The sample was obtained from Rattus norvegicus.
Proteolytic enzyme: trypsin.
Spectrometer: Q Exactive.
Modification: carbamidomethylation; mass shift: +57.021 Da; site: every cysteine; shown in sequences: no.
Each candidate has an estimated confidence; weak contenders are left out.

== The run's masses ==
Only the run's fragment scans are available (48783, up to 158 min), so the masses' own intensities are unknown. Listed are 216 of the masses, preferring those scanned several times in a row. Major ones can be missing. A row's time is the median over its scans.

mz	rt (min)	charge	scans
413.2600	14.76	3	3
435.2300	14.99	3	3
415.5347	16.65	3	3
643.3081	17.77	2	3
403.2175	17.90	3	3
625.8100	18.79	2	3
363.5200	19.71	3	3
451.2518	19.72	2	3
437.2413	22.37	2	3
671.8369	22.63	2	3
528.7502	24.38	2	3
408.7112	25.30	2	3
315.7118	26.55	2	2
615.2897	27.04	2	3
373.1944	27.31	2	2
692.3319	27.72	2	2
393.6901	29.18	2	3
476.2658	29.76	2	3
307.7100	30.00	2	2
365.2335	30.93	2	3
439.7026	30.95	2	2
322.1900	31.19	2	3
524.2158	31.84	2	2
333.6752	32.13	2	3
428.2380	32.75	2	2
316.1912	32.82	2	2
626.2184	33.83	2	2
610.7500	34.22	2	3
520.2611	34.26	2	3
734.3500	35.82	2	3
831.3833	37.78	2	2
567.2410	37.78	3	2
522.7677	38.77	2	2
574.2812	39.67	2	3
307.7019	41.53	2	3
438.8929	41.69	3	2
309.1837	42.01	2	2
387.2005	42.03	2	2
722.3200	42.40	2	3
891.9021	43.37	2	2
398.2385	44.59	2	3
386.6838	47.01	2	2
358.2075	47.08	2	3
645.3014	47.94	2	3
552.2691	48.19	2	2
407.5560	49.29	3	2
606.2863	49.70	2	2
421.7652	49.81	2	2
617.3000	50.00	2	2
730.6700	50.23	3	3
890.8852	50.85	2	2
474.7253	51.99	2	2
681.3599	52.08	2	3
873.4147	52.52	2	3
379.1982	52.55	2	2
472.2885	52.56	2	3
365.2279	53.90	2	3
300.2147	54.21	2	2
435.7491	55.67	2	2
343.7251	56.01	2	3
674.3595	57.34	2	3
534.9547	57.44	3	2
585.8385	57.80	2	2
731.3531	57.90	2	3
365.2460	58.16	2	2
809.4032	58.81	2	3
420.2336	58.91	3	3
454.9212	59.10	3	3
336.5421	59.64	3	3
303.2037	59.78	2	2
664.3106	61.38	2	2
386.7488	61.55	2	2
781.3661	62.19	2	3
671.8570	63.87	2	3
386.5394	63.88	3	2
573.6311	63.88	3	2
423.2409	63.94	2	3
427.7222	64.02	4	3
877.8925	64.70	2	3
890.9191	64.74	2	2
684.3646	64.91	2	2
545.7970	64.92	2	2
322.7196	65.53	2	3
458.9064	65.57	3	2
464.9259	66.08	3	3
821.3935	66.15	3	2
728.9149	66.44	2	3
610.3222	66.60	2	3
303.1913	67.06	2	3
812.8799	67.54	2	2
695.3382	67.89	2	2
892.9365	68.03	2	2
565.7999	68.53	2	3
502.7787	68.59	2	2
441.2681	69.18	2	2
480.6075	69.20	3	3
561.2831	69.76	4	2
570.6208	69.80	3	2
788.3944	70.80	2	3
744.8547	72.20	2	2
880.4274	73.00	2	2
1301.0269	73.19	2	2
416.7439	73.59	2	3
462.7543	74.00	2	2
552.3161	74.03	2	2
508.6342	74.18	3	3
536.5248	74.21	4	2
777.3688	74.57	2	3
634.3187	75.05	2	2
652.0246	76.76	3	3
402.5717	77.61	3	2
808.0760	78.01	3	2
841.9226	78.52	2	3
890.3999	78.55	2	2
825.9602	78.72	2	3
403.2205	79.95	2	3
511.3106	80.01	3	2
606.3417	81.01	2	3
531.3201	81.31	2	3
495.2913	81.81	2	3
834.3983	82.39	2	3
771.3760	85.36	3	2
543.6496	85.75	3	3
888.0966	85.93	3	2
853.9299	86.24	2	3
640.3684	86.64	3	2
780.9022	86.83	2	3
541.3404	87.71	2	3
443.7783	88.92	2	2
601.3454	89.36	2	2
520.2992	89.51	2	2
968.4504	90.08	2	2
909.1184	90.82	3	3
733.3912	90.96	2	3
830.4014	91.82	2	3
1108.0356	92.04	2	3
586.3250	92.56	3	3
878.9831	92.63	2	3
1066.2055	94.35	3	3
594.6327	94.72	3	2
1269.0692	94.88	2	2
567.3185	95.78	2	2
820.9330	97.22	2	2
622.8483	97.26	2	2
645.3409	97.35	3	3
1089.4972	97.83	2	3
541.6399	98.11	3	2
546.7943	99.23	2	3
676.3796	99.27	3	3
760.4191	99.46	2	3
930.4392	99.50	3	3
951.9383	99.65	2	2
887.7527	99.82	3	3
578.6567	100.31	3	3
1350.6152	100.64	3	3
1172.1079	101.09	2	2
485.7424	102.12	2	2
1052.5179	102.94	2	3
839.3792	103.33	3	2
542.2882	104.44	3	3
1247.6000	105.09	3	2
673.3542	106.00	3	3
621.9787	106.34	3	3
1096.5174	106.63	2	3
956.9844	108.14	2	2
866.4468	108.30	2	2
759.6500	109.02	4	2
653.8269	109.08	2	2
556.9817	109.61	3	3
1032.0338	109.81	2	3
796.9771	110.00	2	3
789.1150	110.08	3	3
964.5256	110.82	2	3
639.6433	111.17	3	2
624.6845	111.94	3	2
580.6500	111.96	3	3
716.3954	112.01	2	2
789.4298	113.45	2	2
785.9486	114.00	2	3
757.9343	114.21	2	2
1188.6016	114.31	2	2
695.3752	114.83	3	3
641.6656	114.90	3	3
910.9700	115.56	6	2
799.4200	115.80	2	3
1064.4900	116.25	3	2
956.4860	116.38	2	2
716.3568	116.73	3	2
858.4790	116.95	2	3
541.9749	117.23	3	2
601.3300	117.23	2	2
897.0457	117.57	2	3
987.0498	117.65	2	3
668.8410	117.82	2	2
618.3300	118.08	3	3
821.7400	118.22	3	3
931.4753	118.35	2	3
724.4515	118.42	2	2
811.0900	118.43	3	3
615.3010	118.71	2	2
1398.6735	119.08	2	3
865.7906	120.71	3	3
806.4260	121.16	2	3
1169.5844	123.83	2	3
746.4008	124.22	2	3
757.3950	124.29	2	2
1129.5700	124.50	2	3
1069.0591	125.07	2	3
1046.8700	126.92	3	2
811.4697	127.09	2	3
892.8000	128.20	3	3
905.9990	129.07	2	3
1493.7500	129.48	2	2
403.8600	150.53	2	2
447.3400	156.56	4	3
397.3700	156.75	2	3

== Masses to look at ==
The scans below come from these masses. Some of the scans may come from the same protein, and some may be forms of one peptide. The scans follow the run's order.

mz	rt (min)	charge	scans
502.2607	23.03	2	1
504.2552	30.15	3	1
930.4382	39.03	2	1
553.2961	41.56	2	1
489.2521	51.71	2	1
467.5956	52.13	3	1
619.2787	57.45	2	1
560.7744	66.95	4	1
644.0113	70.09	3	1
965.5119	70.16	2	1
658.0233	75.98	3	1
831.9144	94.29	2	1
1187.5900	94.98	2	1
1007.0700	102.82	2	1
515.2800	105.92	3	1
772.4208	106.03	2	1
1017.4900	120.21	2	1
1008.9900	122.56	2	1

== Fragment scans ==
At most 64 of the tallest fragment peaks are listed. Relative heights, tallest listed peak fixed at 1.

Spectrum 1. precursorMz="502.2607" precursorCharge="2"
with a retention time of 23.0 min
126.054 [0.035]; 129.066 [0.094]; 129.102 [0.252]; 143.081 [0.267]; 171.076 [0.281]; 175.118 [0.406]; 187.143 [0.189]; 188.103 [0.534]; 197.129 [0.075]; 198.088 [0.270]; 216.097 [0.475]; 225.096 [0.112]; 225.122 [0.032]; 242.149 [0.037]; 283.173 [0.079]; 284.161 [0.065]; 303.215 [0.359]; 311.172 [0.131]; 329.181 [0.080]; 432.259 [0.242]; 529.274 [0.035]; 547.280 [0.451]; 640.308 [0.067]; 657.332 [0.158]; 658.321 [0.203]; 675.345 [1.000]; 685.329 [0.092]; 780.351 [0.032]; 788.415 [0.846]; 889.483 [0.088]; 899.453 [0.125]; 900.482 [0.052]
Sequence: NTLQDEKR (99%)
Peak identities: 175.118 -> y(1); 188.103 -> a(2); 198.088 -> b(2)-H2O; 216.097 -> b(2); 242.149 -> internal-LQ; 303.215 -> y(2); 311.172 -> b(3)-H2O; 329.181 -> b(3); 432.259 -> y(3); 529.274 -> y(4)-H2O; 547.280 -> y(4); 657.332 -> y(5)-H2O; 658.321 -> y(5)-NH3; 675.345 -> y(5); 788.415 -> y(6); 889.483 -> y(7)

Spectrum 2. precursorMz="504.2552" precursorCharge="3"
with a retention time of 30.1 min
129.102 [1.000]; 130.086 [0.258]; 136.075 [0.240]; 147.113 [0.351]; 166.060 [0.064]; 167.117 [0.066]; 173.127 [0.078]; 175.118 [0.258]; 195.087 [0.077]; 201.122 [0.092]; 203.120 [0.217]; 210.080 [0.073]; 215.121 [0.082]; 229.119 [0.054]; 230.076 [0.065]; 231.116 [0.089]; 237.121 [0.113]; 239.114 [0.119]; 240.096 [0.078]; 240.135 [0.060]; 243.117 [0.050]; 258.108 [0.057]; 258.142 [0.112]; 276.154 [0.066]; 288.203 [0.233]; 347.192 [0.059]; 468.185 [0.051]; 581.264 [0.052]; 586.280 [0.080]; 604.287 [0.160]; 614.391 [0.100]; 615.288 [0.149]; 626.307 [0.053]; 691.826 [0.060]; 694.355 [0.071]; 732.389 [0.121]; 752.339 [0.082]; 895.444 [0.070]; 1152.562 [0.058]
Sequence: KMVEQYKEQAEK (99%)
Peak identities: 129.102 -> y(1)-H2O; 130.086 -> y(1)-NH3; 136.075 -> imm Y; 147.113 -> y(1); 229.119 -> y(4)-H2O++; 243.117 -> b(2)-NH3; 258.142 -> y(2)-H2O; 276.154 -> y(2); 347.192 -> y(3); 586.280 -> y(5)-H2O; 604.287 -> y(5); 626.307 -> y(10)++; 691.826 -> y(11)++; 732.389 -> y(6); 895.444 -> y(7); 1152.562 -> y(9)

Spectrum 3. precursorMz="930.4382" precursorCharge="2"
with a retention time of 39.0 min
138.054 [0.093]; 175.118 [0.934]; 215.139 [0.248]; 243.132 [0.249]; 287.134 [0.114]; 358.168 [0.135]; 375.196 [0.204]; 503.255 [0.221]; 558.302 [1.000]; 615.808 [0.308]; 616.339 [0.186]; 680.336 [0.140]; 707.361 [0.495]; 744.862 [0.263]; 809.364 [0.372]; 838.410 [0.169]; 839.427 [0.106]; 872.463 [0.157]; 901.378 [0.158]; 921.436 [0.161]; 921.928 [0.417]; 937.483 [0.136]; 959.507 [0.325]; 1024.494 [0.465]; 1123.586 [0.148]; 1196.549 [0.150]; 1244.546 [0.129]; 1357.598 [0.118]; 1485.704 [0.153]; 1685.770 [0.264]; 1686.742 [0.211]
Sequence: LEEEEDRSQQLQAER (99%)
Peak identities: 175.118 -> y(1); 215.139 -> a(2); 243.132 -> b(2); 287.134 -> y(2)-NH3; 358.168 -> y(3)-NH3; 375.196 -> y(3); 503.255 -> y(4); 558.302 -> y(9)++; 615.808 -> y(10)++; 616.339 -> y(5); 680.336 -> y(11)++; 744.862 -> y(12)++; 809.364 -> y(13)++; 872.463 -> y(7); 901.378 -> b(7); 921.436 -> parent-H2O++; 921.928 -> parent-NH3++; 959.507 -> y(8); 1244.546 -> b(10); 1357.598 -> b(11); 1485.704 -> b(12); 1685.770 -> b(14)

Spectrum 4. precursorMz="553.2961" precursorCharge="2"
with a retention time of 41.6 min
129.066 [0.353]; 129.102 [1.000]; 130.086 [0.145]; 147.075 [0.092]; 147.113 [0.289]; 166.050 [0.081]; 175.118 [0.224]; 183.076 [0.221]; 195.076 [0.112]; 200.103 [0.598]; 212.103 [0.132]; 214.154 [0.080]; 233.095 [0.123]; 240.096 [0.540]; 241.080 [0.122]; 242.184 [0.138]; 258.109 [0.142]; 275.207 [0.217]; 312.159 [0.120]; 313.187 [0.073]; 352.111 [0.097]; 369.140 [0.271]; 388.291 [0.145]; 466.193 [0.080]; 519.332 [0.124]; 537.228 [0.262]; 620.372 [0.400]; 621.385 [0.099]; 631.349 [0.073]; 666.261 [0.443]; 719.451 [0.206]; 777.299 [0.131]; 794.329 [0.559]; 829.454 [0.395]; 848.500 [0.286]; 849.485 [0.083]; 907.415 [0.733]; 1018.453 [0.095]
Sequence: EQEVTMLKK (99%)
Peak identities: 129.102 -> y(1)-H2O; 130.086 -> y(1)-NH3; 147.113 -> y(1); 240.096 -> b(2)-H2O; 241.080 -> b(2)-NH3; 258.109 -> b(2); 275.207 -> y(2); 369.140 -> b(3)-H2O; 388.291 -> y(3); 519.332 -> y(4); 719.451 -> y(6)
Likely interfering peptide: AQLQEACMR (2+), giving 175.118 -> y(1); 200.103 -> b(2); 313.187 -> b(3); 466.193 -> y(3); 537.228 -> y(4); 794.329 -> y(6); 907.415 -> y(7)

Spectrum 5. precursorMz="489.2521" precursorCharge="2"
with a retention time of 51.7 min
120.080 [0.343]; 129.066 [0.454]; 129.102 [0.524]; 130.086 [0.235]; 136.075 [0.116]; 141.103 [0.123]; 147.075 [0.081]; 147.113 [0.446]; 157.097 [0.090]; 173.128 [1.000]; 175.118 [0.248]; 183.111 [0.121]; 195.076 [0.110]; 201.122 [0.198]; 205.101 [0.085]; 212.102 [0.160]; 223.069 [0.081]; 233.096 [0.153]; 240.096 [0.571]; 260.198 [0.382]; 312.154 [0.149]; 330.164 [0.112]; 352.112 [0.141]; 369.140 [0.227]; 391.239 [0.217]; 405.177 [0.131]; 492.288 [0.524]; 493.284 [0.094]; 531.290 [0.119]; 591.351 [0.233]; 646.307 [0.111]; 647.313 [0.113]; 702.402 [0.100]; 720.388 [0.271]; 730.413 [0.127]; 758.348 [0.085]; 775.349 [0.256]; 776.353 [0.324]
Compared with scan 4, this peptide measures about 128.09 Da lighter. The peaks in common include scan 4's y(1). Shifted by that mass: that scan's y(3) to 260.198 (y(2) here), y(4) to 391.239 (y(3) here), y(6) to 591.351 (y(5) here).
Sequence: EQEVTMLK (99%)
Peak identities: 129.102 -> y(1)-H2O; 130.086 -> y(1)-NH3; 147.113 -> y(1); 240.096 -> b(2)-H2O; 260.198 -> y(2); 312.154 -> internal-EVT-H2O; 330.164 -> internal-EVT; 369.140 -> b(3)-H2O; 391.239 -> y(3); 492.288 -> y(4); 591.351 -> y(5); 720.388 -> y(6)

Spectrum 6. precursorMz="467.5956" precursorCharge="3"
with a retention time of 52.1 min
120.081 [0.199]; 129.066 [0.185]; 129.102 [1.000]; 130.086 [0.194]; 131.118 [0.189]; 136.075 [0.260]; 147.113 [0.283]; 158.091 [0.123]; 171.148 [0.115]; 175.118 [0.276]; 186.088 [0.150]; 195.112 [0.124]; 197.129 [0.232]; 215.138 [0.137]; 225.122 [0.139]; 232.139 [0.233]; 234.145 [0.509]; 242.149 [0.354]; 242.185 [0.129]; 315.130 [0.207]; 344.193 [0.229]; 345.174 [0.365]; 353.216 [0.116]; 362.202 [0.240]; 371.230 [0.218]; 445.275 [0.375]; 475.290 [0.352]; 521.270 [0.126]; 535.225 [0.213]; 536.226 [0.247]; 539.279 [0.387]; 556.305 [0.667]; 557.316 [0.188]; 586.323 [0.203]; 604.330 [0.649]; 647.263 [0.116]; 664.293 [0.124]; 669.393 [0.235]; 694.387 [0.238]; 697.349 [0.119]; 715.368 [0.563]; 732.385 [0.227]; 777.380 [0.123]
Sequence: KLEGQLQELQSK (99%)
Peak identities: 129.102 -> y(1)-H2O; 130.086 -> y(1)-NH3; 147.113 -> y(1); 158.091 -> internal-GQ-CO; 186.088 -> internal-GQ; 234.145 -> y(2); 242.149 -> internal-QL; 242.185 -> b(2); 315.130 -> internal-EGQ; 344.193 -> y(3)-H2O; 345.174 -> y(3)-NH3; 353.216 -> b(3)-H2O; 362.202 -> y(3); 371.230 -> b(3); 475.290 -> y(4); 539.279 -> b(5)-NH3; 556.305 -> b(5); 586.323 -> y(5)-H2O; 604.330 -> y(5); 669.393 -> b(6); 715.368 -> y(6)-NH3; 732.385 -> y(6)

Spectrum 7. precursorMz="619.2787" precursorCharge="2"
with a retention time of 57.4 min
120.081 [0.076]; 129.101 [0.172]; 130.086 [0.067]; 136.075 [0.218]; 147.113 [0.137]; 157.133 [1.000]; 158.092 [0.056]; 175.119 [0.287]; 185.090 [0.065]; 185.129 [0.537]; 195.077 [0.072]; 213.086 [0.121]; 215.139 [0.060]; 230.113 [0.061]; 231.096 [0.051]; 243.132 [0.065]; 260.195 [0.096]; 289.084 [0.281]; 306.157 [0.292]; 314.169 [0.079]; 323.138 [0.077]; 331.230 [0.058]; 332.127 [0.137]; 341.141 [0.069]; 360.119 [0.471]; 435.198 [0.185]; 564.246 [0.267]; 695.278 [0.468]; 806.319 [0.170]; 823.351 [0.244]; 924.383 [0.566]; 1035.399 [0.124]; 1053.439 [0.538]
Sequence: ALETQMEEMR (99%)
Peak identities: 157.133 -> a(2); 158.092 -> y(1)-NH3; 175.119 -> y(1); 185.129 -> b(2); 213.086 -> internal-ET-H2O; 215.139 -> internal-LE-CO; 230.113 -> internal-TQ; 231.096 -> internal-ET; 243.132 -> internal-LE; 306.157 -> y(2); 314.169 -> b(3); 435.198 -> y(3); 564.246 -> y(4); 695.278 -> y(5); 806.319 -> y(6)-NH3; 823.351 -> y(6); 924.383 -> y(7); 1053.439 -> y(8)

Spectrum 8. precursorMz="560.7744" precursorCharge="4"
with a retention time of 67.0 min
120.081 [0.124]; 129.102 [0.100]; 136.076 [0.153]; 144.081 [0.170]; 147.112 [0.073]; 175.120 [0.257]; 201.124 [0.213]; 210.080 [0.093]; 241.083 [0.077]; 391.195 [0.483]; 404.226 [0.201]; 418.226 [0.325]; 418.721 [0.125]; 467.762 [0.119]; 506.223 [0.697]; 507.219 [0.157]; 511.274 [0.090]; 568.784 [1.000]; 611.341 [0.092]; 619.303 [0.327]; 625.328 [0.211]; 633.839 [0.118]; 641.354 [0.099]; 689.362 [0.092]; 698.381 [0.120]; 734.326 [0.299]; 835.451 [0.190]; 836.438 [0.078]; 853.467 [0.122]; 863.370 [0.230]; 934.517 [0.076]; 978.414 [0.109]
Sequence: IRELEGHVSDLQEDLDSER (99%)
Peak identities: 175.120 -> y(1); 391.195 -> y(3); 418.226 -> b(7)++; 467.762 -> b(8)++; 506.223 -> y(4); 511.274 -> b(9)++; 568.784 -> b(10)++; 619.303 -> y(5); 625.328 -> b(11)++; 641.354 -> b(5); 689.362 -> b(12)++; 698.381 -> b(6); 734.326 -> y(6); 835.451 -> b(7); 863.370 -> y(7); 934.517 -> b(8)

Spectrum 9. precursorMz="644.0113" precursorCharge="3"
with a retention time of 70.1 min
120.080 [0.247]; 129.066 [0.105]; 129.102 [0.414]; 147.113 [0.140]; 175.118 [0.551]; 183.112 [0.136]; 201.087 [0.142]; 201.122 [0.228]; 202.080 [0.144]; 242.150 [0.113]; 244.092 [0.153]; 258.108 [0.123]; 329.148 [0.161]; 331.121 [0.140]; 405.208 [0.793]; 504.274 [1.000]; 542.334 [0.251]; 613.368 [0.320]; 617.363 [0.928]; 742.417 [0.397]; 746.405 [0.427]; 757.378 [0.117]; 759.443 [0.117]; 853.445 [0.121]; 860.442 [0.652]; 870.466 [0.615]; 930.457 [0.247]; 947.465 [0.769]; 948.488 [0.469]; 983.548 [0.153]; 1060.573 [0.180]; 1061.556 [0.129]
Sequence: KATLQAEQLSNELVTER (99%)
Peak identities: 175.118 -> y(1); 183.112 -> b(2)-NH3; 201.087 -> internal-AE; 201.122 -> internal-LS; 202.080 -> internal-SN; 242.150 -> internal-LQ; 244.092 -> internal-NE; 258.108 -> internal-EQ; 331.121 -> internal-SNE; 405.208 -> y(3); 504.274 -> y(4); 542.334 -> b(5); 613.368 -> b(6); 617.363 -> y(5); 742.417 -> b(7); 746.405 -> y(6); 853.445 -> b(8)-NH3; 860.442 -> y(7); 870.466 -> b(8); 930.457 -> y(8)-NH3; 947.465 -> y(8); 983.548 -> b(9); 1060.573 -> y(9)

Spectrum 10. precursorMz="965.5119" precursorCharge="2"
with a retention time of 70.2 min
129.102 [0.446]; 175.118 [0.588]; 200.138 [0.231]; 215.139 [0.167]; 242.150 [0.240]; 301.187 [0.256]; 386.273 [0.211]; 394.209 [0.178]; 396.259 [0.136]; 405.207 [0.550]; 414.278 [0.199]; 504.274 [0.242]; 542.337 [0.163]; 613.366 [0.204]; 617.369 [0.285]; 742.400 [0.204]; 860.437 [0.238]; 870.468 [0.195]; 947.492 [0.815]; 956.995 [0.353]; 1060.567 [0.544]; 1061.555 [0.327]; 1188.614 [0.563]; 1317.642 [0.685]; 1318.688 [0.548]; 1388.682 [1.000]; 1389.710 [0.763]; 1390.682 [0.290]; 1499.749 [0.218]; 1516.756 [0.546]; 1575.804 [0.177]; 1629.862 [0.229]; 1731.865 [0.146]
Same neutral mass as scan 9, in a different charge state and at about the same time. The peaks in common include scan 9's b(7), b(8), y(1), y(3), y(4), y(5), y(7) and y(9).
Sequence: KATLQAEQLSNELVTER (99%)
Peak identities: 175.118 -> y(1); 200.138 -> b(2); 215.139 -> internal-TL; 242.150 -> internal-LQ; 301.187 -> b(3); 386.273 -> a(4); 396.259 -> b(4)-H2O; 405.207 -> y(3); 414.278 -> b(4); 504.274 -> y(4); 542.337 -> b(5); 613.366 -> b(6); 617.369 -> y(5); 742.400 -> b(7); 860.437 -> y(7); 870.468 -> b(8); 947.492 -> y(8); 956.995 -> parent-NH3++; 1060.567 -> y(9); 1188.614 -> y(10); 1317.642 -> y(11); 1388.682 -> y(12); 1499.749 -> y(13)-NH3; 1516.756 -> y(13); 1629.862 -> y(14)

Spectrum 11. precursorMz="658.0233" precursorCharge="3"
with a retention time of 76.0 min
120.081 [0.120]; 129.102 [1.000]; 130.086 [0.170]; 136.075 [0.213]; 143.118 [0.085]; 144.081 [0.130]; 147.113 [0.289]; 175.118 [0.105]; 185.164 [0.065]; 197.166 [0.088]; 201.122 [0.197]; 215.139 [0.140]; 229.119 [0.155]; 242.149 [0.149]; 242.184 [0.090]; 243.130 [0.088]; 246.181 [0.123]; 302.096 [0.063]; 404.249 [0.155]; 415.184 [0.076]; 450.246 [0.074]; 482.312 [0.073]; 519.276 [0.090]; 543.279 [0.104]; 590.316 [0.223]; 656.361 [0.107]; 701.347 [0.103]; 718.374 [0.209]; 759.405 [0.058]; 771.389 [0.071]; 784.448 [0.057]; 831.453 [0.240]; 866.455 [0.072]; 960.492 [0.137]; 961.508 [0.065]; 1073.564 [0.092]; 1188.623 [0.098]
Sequence: KLEGDLKDLELQADSAVK (99%)
Peak identities: 129.102 -> y(1)-H2O; 130.086 -> y(1)-NH3; 147.113 -> y(1); 201.122 -> internal-DL-CO; 229.119 -> internal-DL; 242.149 -> internal-LQ; 242.184 -> b(2); 246.181 -> y(2); 302.096 -> internal-EGD; 404.249 -> y(4); 415.184 -> internal-LEGD; 450.246 -> b(8)++; 519.276 -> y(5); 543.279 -> b(5); 590.316 -> y(6); 656.361 -> b(6); 701.347 -> y(7)-NH3; 718.374 -> y(7); 784.448 -> b(7); 831.453 -> y(8); 960.492 -> y(9); 1073.564 -> y(10); 1188.623 -> y(11)

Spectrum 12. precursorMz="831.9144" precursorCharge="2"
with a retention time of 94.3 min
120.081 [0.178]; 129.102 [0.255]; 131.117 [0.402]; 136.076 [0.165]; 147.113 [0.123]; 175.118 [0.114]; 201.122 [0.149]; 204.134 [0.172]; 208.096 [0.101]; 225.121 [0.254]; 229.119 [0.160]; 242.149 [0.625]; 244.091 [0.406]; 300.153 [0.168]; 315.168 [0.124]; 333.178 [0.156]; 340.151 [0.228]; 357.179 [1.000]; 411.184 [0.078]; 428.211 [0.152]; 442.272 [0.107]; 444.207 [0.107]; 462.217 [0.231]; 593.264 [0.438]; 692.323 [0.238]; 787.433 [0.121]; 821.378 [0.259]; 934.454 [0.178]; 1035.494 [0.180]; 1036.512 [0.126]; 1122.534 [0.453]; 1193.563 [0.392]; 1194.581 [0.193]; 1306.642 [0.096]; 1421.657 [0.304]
Sequence: LQDLASTIEVMEEGK (99%)
Peak identities: 129.102 -> y(1)-H2O; 147.113 -> y(1); 201.122 -> internal-DL-CO; 204.134 -> y(2); 225.121 -> b(2)-NH3; 229.119 -> internal-DL; 242.149 -> b(2); 244.091 -> internal-QD; 300.153 -> internal-DLA; 315.168 -> y(3)-H2O; 333.178 -> y(3); 340.151 -> b(3)-NH3; 357.179 -> b(3); 411.184 -> y(7)++; 428.211 -> internal-QDLA; 444.207 -> y(4)-H2O; 462.217 -> y(4); 593.264 -> y(5); 692.323 -> y(6); 821.378 -> y(7); 934.454 -> y(8); 1035.494 -> y(9); 1122.534 -> y(10); 1193.563 -> y(11); 1306.642 -> y(12); 1421.657 -> y(13)

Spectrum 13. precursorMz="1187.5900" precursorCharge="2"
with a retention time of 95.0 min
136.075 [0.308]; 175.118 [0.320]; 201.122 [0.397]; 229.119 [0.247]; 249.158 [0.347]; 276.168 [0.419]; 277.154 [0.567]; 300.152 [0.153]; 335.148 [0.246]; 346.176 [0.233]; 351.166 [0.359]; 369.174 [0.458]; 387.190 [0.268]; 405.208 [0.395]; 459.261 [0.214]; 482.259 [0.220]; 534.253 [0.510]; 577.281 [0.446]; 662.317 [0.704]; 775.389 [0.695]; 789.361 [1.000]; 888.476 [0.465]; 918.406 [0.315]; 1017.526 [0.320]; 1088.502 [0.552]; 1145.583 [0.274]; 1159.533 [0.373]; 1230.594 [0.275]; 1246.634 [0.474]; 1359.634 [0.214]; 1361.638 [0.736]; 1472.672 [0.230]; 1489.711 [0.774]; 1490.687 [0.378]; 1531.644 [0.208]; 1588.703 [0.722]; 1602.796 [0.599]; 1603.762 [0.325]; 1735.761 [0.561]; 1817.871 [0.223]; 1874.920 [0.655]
Sequence: EVASLGSQLQDTQELLQEETR (99%)
Peak identities: 175.118 -> y(1); 201.122 -> a(2); 229.119 -> b(2); 276.168 -> y(2); 300.152 -> b(3); 369.174 -> b(4)-H2O; 387.190 -> b(4); 405.208 -> y(3); 482.259 -> b(5)-H2O; 534.253 -> y(4); 662.317 -> y(5); 775.389 -> y(6); 888.476 -> y(7); 1017.526 -> y(8); 1145.583 -> y(9); 1246.634 -> y(10); 1361.638 -> y(11); 1472.672 -> y(12)-NH3; 1489.711 -> y(12); 1602.796 -> y(13); 1817.871 -> y(15); 1874.920 -> y(16)

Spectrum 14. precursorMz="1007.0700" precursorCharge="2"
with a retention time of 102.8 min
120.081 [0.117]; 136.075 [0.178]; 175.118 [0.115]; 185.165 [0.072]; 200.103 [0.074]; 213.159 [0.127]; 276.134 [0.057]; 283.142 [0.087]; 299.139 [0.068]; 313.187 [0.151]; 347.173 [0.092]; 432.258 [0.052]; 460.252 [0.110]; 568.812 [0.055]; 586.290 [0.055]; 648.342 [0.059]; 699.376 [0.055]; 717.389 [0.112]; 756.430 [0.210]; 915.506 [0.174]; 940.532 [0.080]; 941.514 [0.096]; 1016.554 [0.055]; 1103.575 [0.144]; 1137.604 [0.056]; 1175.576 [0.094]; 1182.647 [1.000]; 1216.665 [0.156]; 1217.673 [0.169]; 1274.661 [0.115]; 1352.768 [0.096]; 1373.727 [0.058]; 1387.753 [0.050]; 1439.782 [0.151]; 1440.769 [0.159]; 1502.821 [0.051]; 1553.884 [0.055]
Sequence: no confident match

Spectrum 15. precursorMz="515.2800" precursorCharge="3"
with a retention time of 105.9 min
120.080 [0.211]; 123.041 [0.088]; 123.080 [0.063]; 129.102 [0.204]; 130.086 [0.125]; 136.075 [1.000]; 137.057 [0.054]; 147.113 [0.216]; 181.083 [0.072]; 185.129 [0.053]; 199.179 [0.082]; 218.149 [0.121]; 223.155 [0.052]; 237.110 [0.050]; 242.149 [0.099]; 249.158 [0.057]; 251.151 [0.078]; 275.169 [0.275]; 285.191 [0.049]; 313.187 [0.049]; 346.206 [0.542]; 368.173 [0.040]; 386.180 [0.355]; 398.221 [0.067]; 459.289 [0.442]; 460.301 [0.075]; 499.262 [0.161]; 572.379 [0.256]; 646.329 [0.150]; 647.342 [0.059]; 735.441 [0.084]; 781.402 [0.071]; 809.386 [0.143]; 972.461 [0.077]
Sequence: TFHIFYYLIAGAK (99%)
Peak identities: 120.080 -> imm F; 129.102 -> y(1)-H2O; 130.086 -> y(1)-NH3; 136.075 -> imm Y; 147.113 -> y(1); 185.129 -> internal-IA; 218.149 -> y(2); 242.149 -> internal-IAG; 275.169 -> y(3); 313.187 -> internal-IAGA; 346.206 -> y(4); 368.173 -> b(3)-H2O; 386.180 -> b(3); 459.289 -> y(5); 499.262 -> b(4); 572.379 -> y(6); 646.329 -> b(5); 735.441 -> y(7); 781.402 -> a(6); 809.386 -> b(6); 972.461 -> b(7)

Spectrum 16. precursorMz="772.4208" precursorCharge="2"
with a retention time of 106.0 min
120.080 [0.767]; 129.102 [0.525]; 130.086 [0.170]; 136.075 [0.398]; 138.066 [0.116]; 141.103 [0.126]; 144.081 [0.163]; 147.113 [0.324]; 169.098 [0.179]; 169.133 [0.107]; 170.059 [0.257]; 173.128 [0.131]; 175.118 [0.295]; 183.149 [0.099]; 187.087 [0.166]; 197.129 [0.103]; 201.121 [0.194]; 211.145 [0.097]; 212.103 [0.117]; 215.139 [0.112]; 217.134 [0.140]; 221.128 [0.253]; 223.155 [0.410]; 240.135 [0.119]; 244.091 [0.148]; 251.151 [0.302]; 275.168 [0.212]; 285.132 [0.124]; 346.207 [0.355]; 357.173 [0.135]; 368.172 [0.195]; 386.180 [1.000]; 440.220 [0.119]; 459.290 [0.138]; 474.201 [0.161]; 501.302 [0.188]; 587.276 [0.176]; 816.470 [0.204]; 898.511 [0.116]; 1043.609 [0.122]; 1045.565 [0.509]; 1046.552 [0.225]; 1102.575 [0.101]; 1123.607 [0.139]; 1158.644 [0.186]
Same neutral mass as scan 15, at another charge and at about the same time. The peaks in common include scan 15's b(3), y(1), y(3), y(4) and y(5).
Sequence: TFHIFYYLIAGAK (90%)
Peak identities: 120.080 -> imm F; 129.102 -> y(1)-H2O; 130.086 -> y(1)-NH3; 136.075 -> imm Y; 147.113 -> y(1); 201.121 -> y(2)-NH3; 221.128 -> a(2); 275.168 -> y(3); 285.132 -> internal-FH; 346.207 -> y(4); 368.172 -> b(3)-H2O; 386.180 -> b(3); 459.290 -> y(5); 474.201 -> internal-FYY; 898.511 -> y(8); 1045.565 -> y(9); 1158.644 -> y(10)

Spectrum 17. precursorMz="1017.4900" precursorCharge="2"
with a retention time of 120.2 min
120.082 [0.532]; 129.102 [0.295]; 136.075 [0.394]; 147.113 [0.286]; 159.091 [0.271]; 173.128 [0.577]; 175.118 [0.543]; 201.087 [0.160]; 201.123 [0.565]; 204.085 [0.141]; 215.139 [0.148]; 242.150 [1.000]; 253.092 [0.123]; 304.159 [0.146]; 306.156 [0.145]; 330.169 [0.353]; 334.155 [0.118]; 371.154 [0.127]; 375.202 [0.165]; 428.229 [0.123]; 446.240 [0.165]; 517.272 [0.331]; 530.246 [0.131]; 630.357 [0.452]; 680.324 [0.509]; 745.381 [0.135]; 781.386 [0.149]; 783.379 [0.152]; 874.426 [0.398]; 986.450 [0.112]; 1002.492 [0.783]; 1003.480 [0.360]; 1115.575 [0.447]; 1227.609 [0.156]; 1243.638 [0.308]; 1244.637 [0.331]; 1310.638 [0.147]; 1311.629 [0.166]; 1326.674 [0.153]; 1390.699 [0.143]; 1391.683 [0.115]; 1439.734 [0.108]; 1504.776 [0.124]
Sequence: SLEAELM[+15.9949]QLQEDLAAAER via the M+1 peak (98%)
Peak identities: 173.128 -> a(2); 175.118 -> y(1); 201.087 -> internal-EA; 201.123 -> b(2); 242.150 -> internal-QL; 304.159 -> y(2); 330.169 -> b(3); 375.202 -> y(3); 428.229 -> y(4)-H2O; 446.240 -> y(4); 517.272 -> y(5); 530.246 -> b(5); 630.357 -> y(6); 745.381 -> y(7); 874.426 -> y(8); 1002.492 -> y(9); 1115.575 -> y(10); 1243.638 -> y(11); 1244.637 -> y(11) isotope; 1326.674 -> y(12)-CH4SO

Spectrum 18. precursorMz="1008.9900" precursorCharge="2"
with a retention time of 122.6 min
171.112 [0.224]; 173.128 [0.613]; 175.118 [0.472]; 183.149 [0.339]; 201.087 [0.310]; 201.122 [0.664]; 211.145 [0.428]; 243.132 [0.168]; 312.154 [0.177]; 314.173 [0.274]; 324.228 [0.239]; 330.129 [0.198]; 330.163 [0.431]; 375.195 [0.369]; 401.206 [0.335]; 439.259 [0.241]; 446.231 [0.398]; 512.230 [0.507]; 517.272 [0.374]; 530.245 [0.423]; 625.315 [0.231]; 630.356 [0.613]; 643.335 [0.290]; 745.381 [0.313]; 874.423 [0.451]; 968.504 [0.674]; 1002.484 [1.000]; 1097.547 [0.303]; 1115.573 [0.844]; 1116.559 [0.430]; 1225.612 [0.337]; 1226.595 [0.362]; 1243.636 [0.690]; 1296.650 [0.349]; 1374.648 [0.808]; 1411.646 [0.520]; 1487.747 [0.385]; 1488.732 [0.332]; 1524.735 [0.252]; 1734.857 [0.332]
Sequence: SLEAELMQLQEDLAAAER (90%)
Peak identities: 173.128 -> a(2); 175.118 -> y(1); 201.087 -> internal-EA; 201.122 -> b(2); 243.132 -> internal-LE; 312.154 -> b(3)-H2O; 330.129 -> internal-EAE; 330.163 -> b(3); 375.195 -> y(3); 401.206 -> b(4); 446.231 -> y(4); 512.230 -> b(5)-H2O; 517.272 -> y(5); 530.245 -> b(5); 625.315 -> b(6)-H2O; 630.356 -> y(6); 643.335 -> b(6); 745.381 -> y(7); 874.423 -> y(8); 1002.484 -> y(9); 1097.547 -> y(10)-H2O; 1115.573 -> y(10); 1225.612 -> y(11)-H2O; 1226.595 -> y(11)-NH3; 1243.636 -> y(11); 1374.648 -> y(12); 1487.747 -> y(13)

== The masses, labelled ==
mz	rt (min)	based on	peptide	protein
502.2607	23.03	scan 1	NTLQDEKR	Myh11
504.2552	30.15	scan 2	KMVEQYKEQAEK	Myh11
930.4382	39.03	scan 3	LEEEEDRSQQLQAER	Myh11
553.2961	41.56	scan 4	EQEVTMLKK	Myh11
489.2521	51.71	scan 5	EQEVTMLK	Myh11
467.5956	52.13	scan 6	KLEGQLQELQSK	Myh11
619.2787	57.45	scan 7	ALETQMEEMR	Myh11
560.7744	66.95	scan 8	IRELEGHVSDLQEDLDSER	Myh11
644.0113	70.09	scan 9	KATLQAEQLSNELVTER	Myh11
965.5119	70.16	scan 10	KATLQAEQLSNELVTER	Myh11
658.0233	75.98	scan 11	KLEGDLKDLELQADSAVK	Myh11
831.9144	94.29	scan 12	LQDLASTIEVMEEGK	Myh11
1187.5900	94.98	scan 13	EVASLGSQLQDTQELLQEETR	Myh11
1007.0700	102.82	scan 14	unknown	-
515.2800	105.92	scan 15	TFHIFYYLIAGAK	Myh11
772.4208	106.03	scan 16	TFHIFYYLIAGAK	Myh11
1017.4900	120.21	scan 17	SLEAELM[+15.9949]QLQEDLAAAER via the M+1 peak	Myh11
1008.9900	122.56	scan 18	SLEAELMQLQEDLAAAER	Myh11

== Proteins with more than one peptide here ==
- Scans 1, 2, 3, 4, 5, 6, 7, 8, 9, 10, 11, 12, 13, 15, 16, 17 and 18: 14 peptides of Myosin heavy chain 11 (Myh11, A0A8I5ZNN9). These scans cover residues 287-299, 938-952, 1120-1138, 1180-1188, 1263-1274, 1316-1336, 1387-1401, 1543-1552, 1628-1645, 1691-1708, 1732-1739, 1768-1784 and 1870-1881 of its 1980 residues.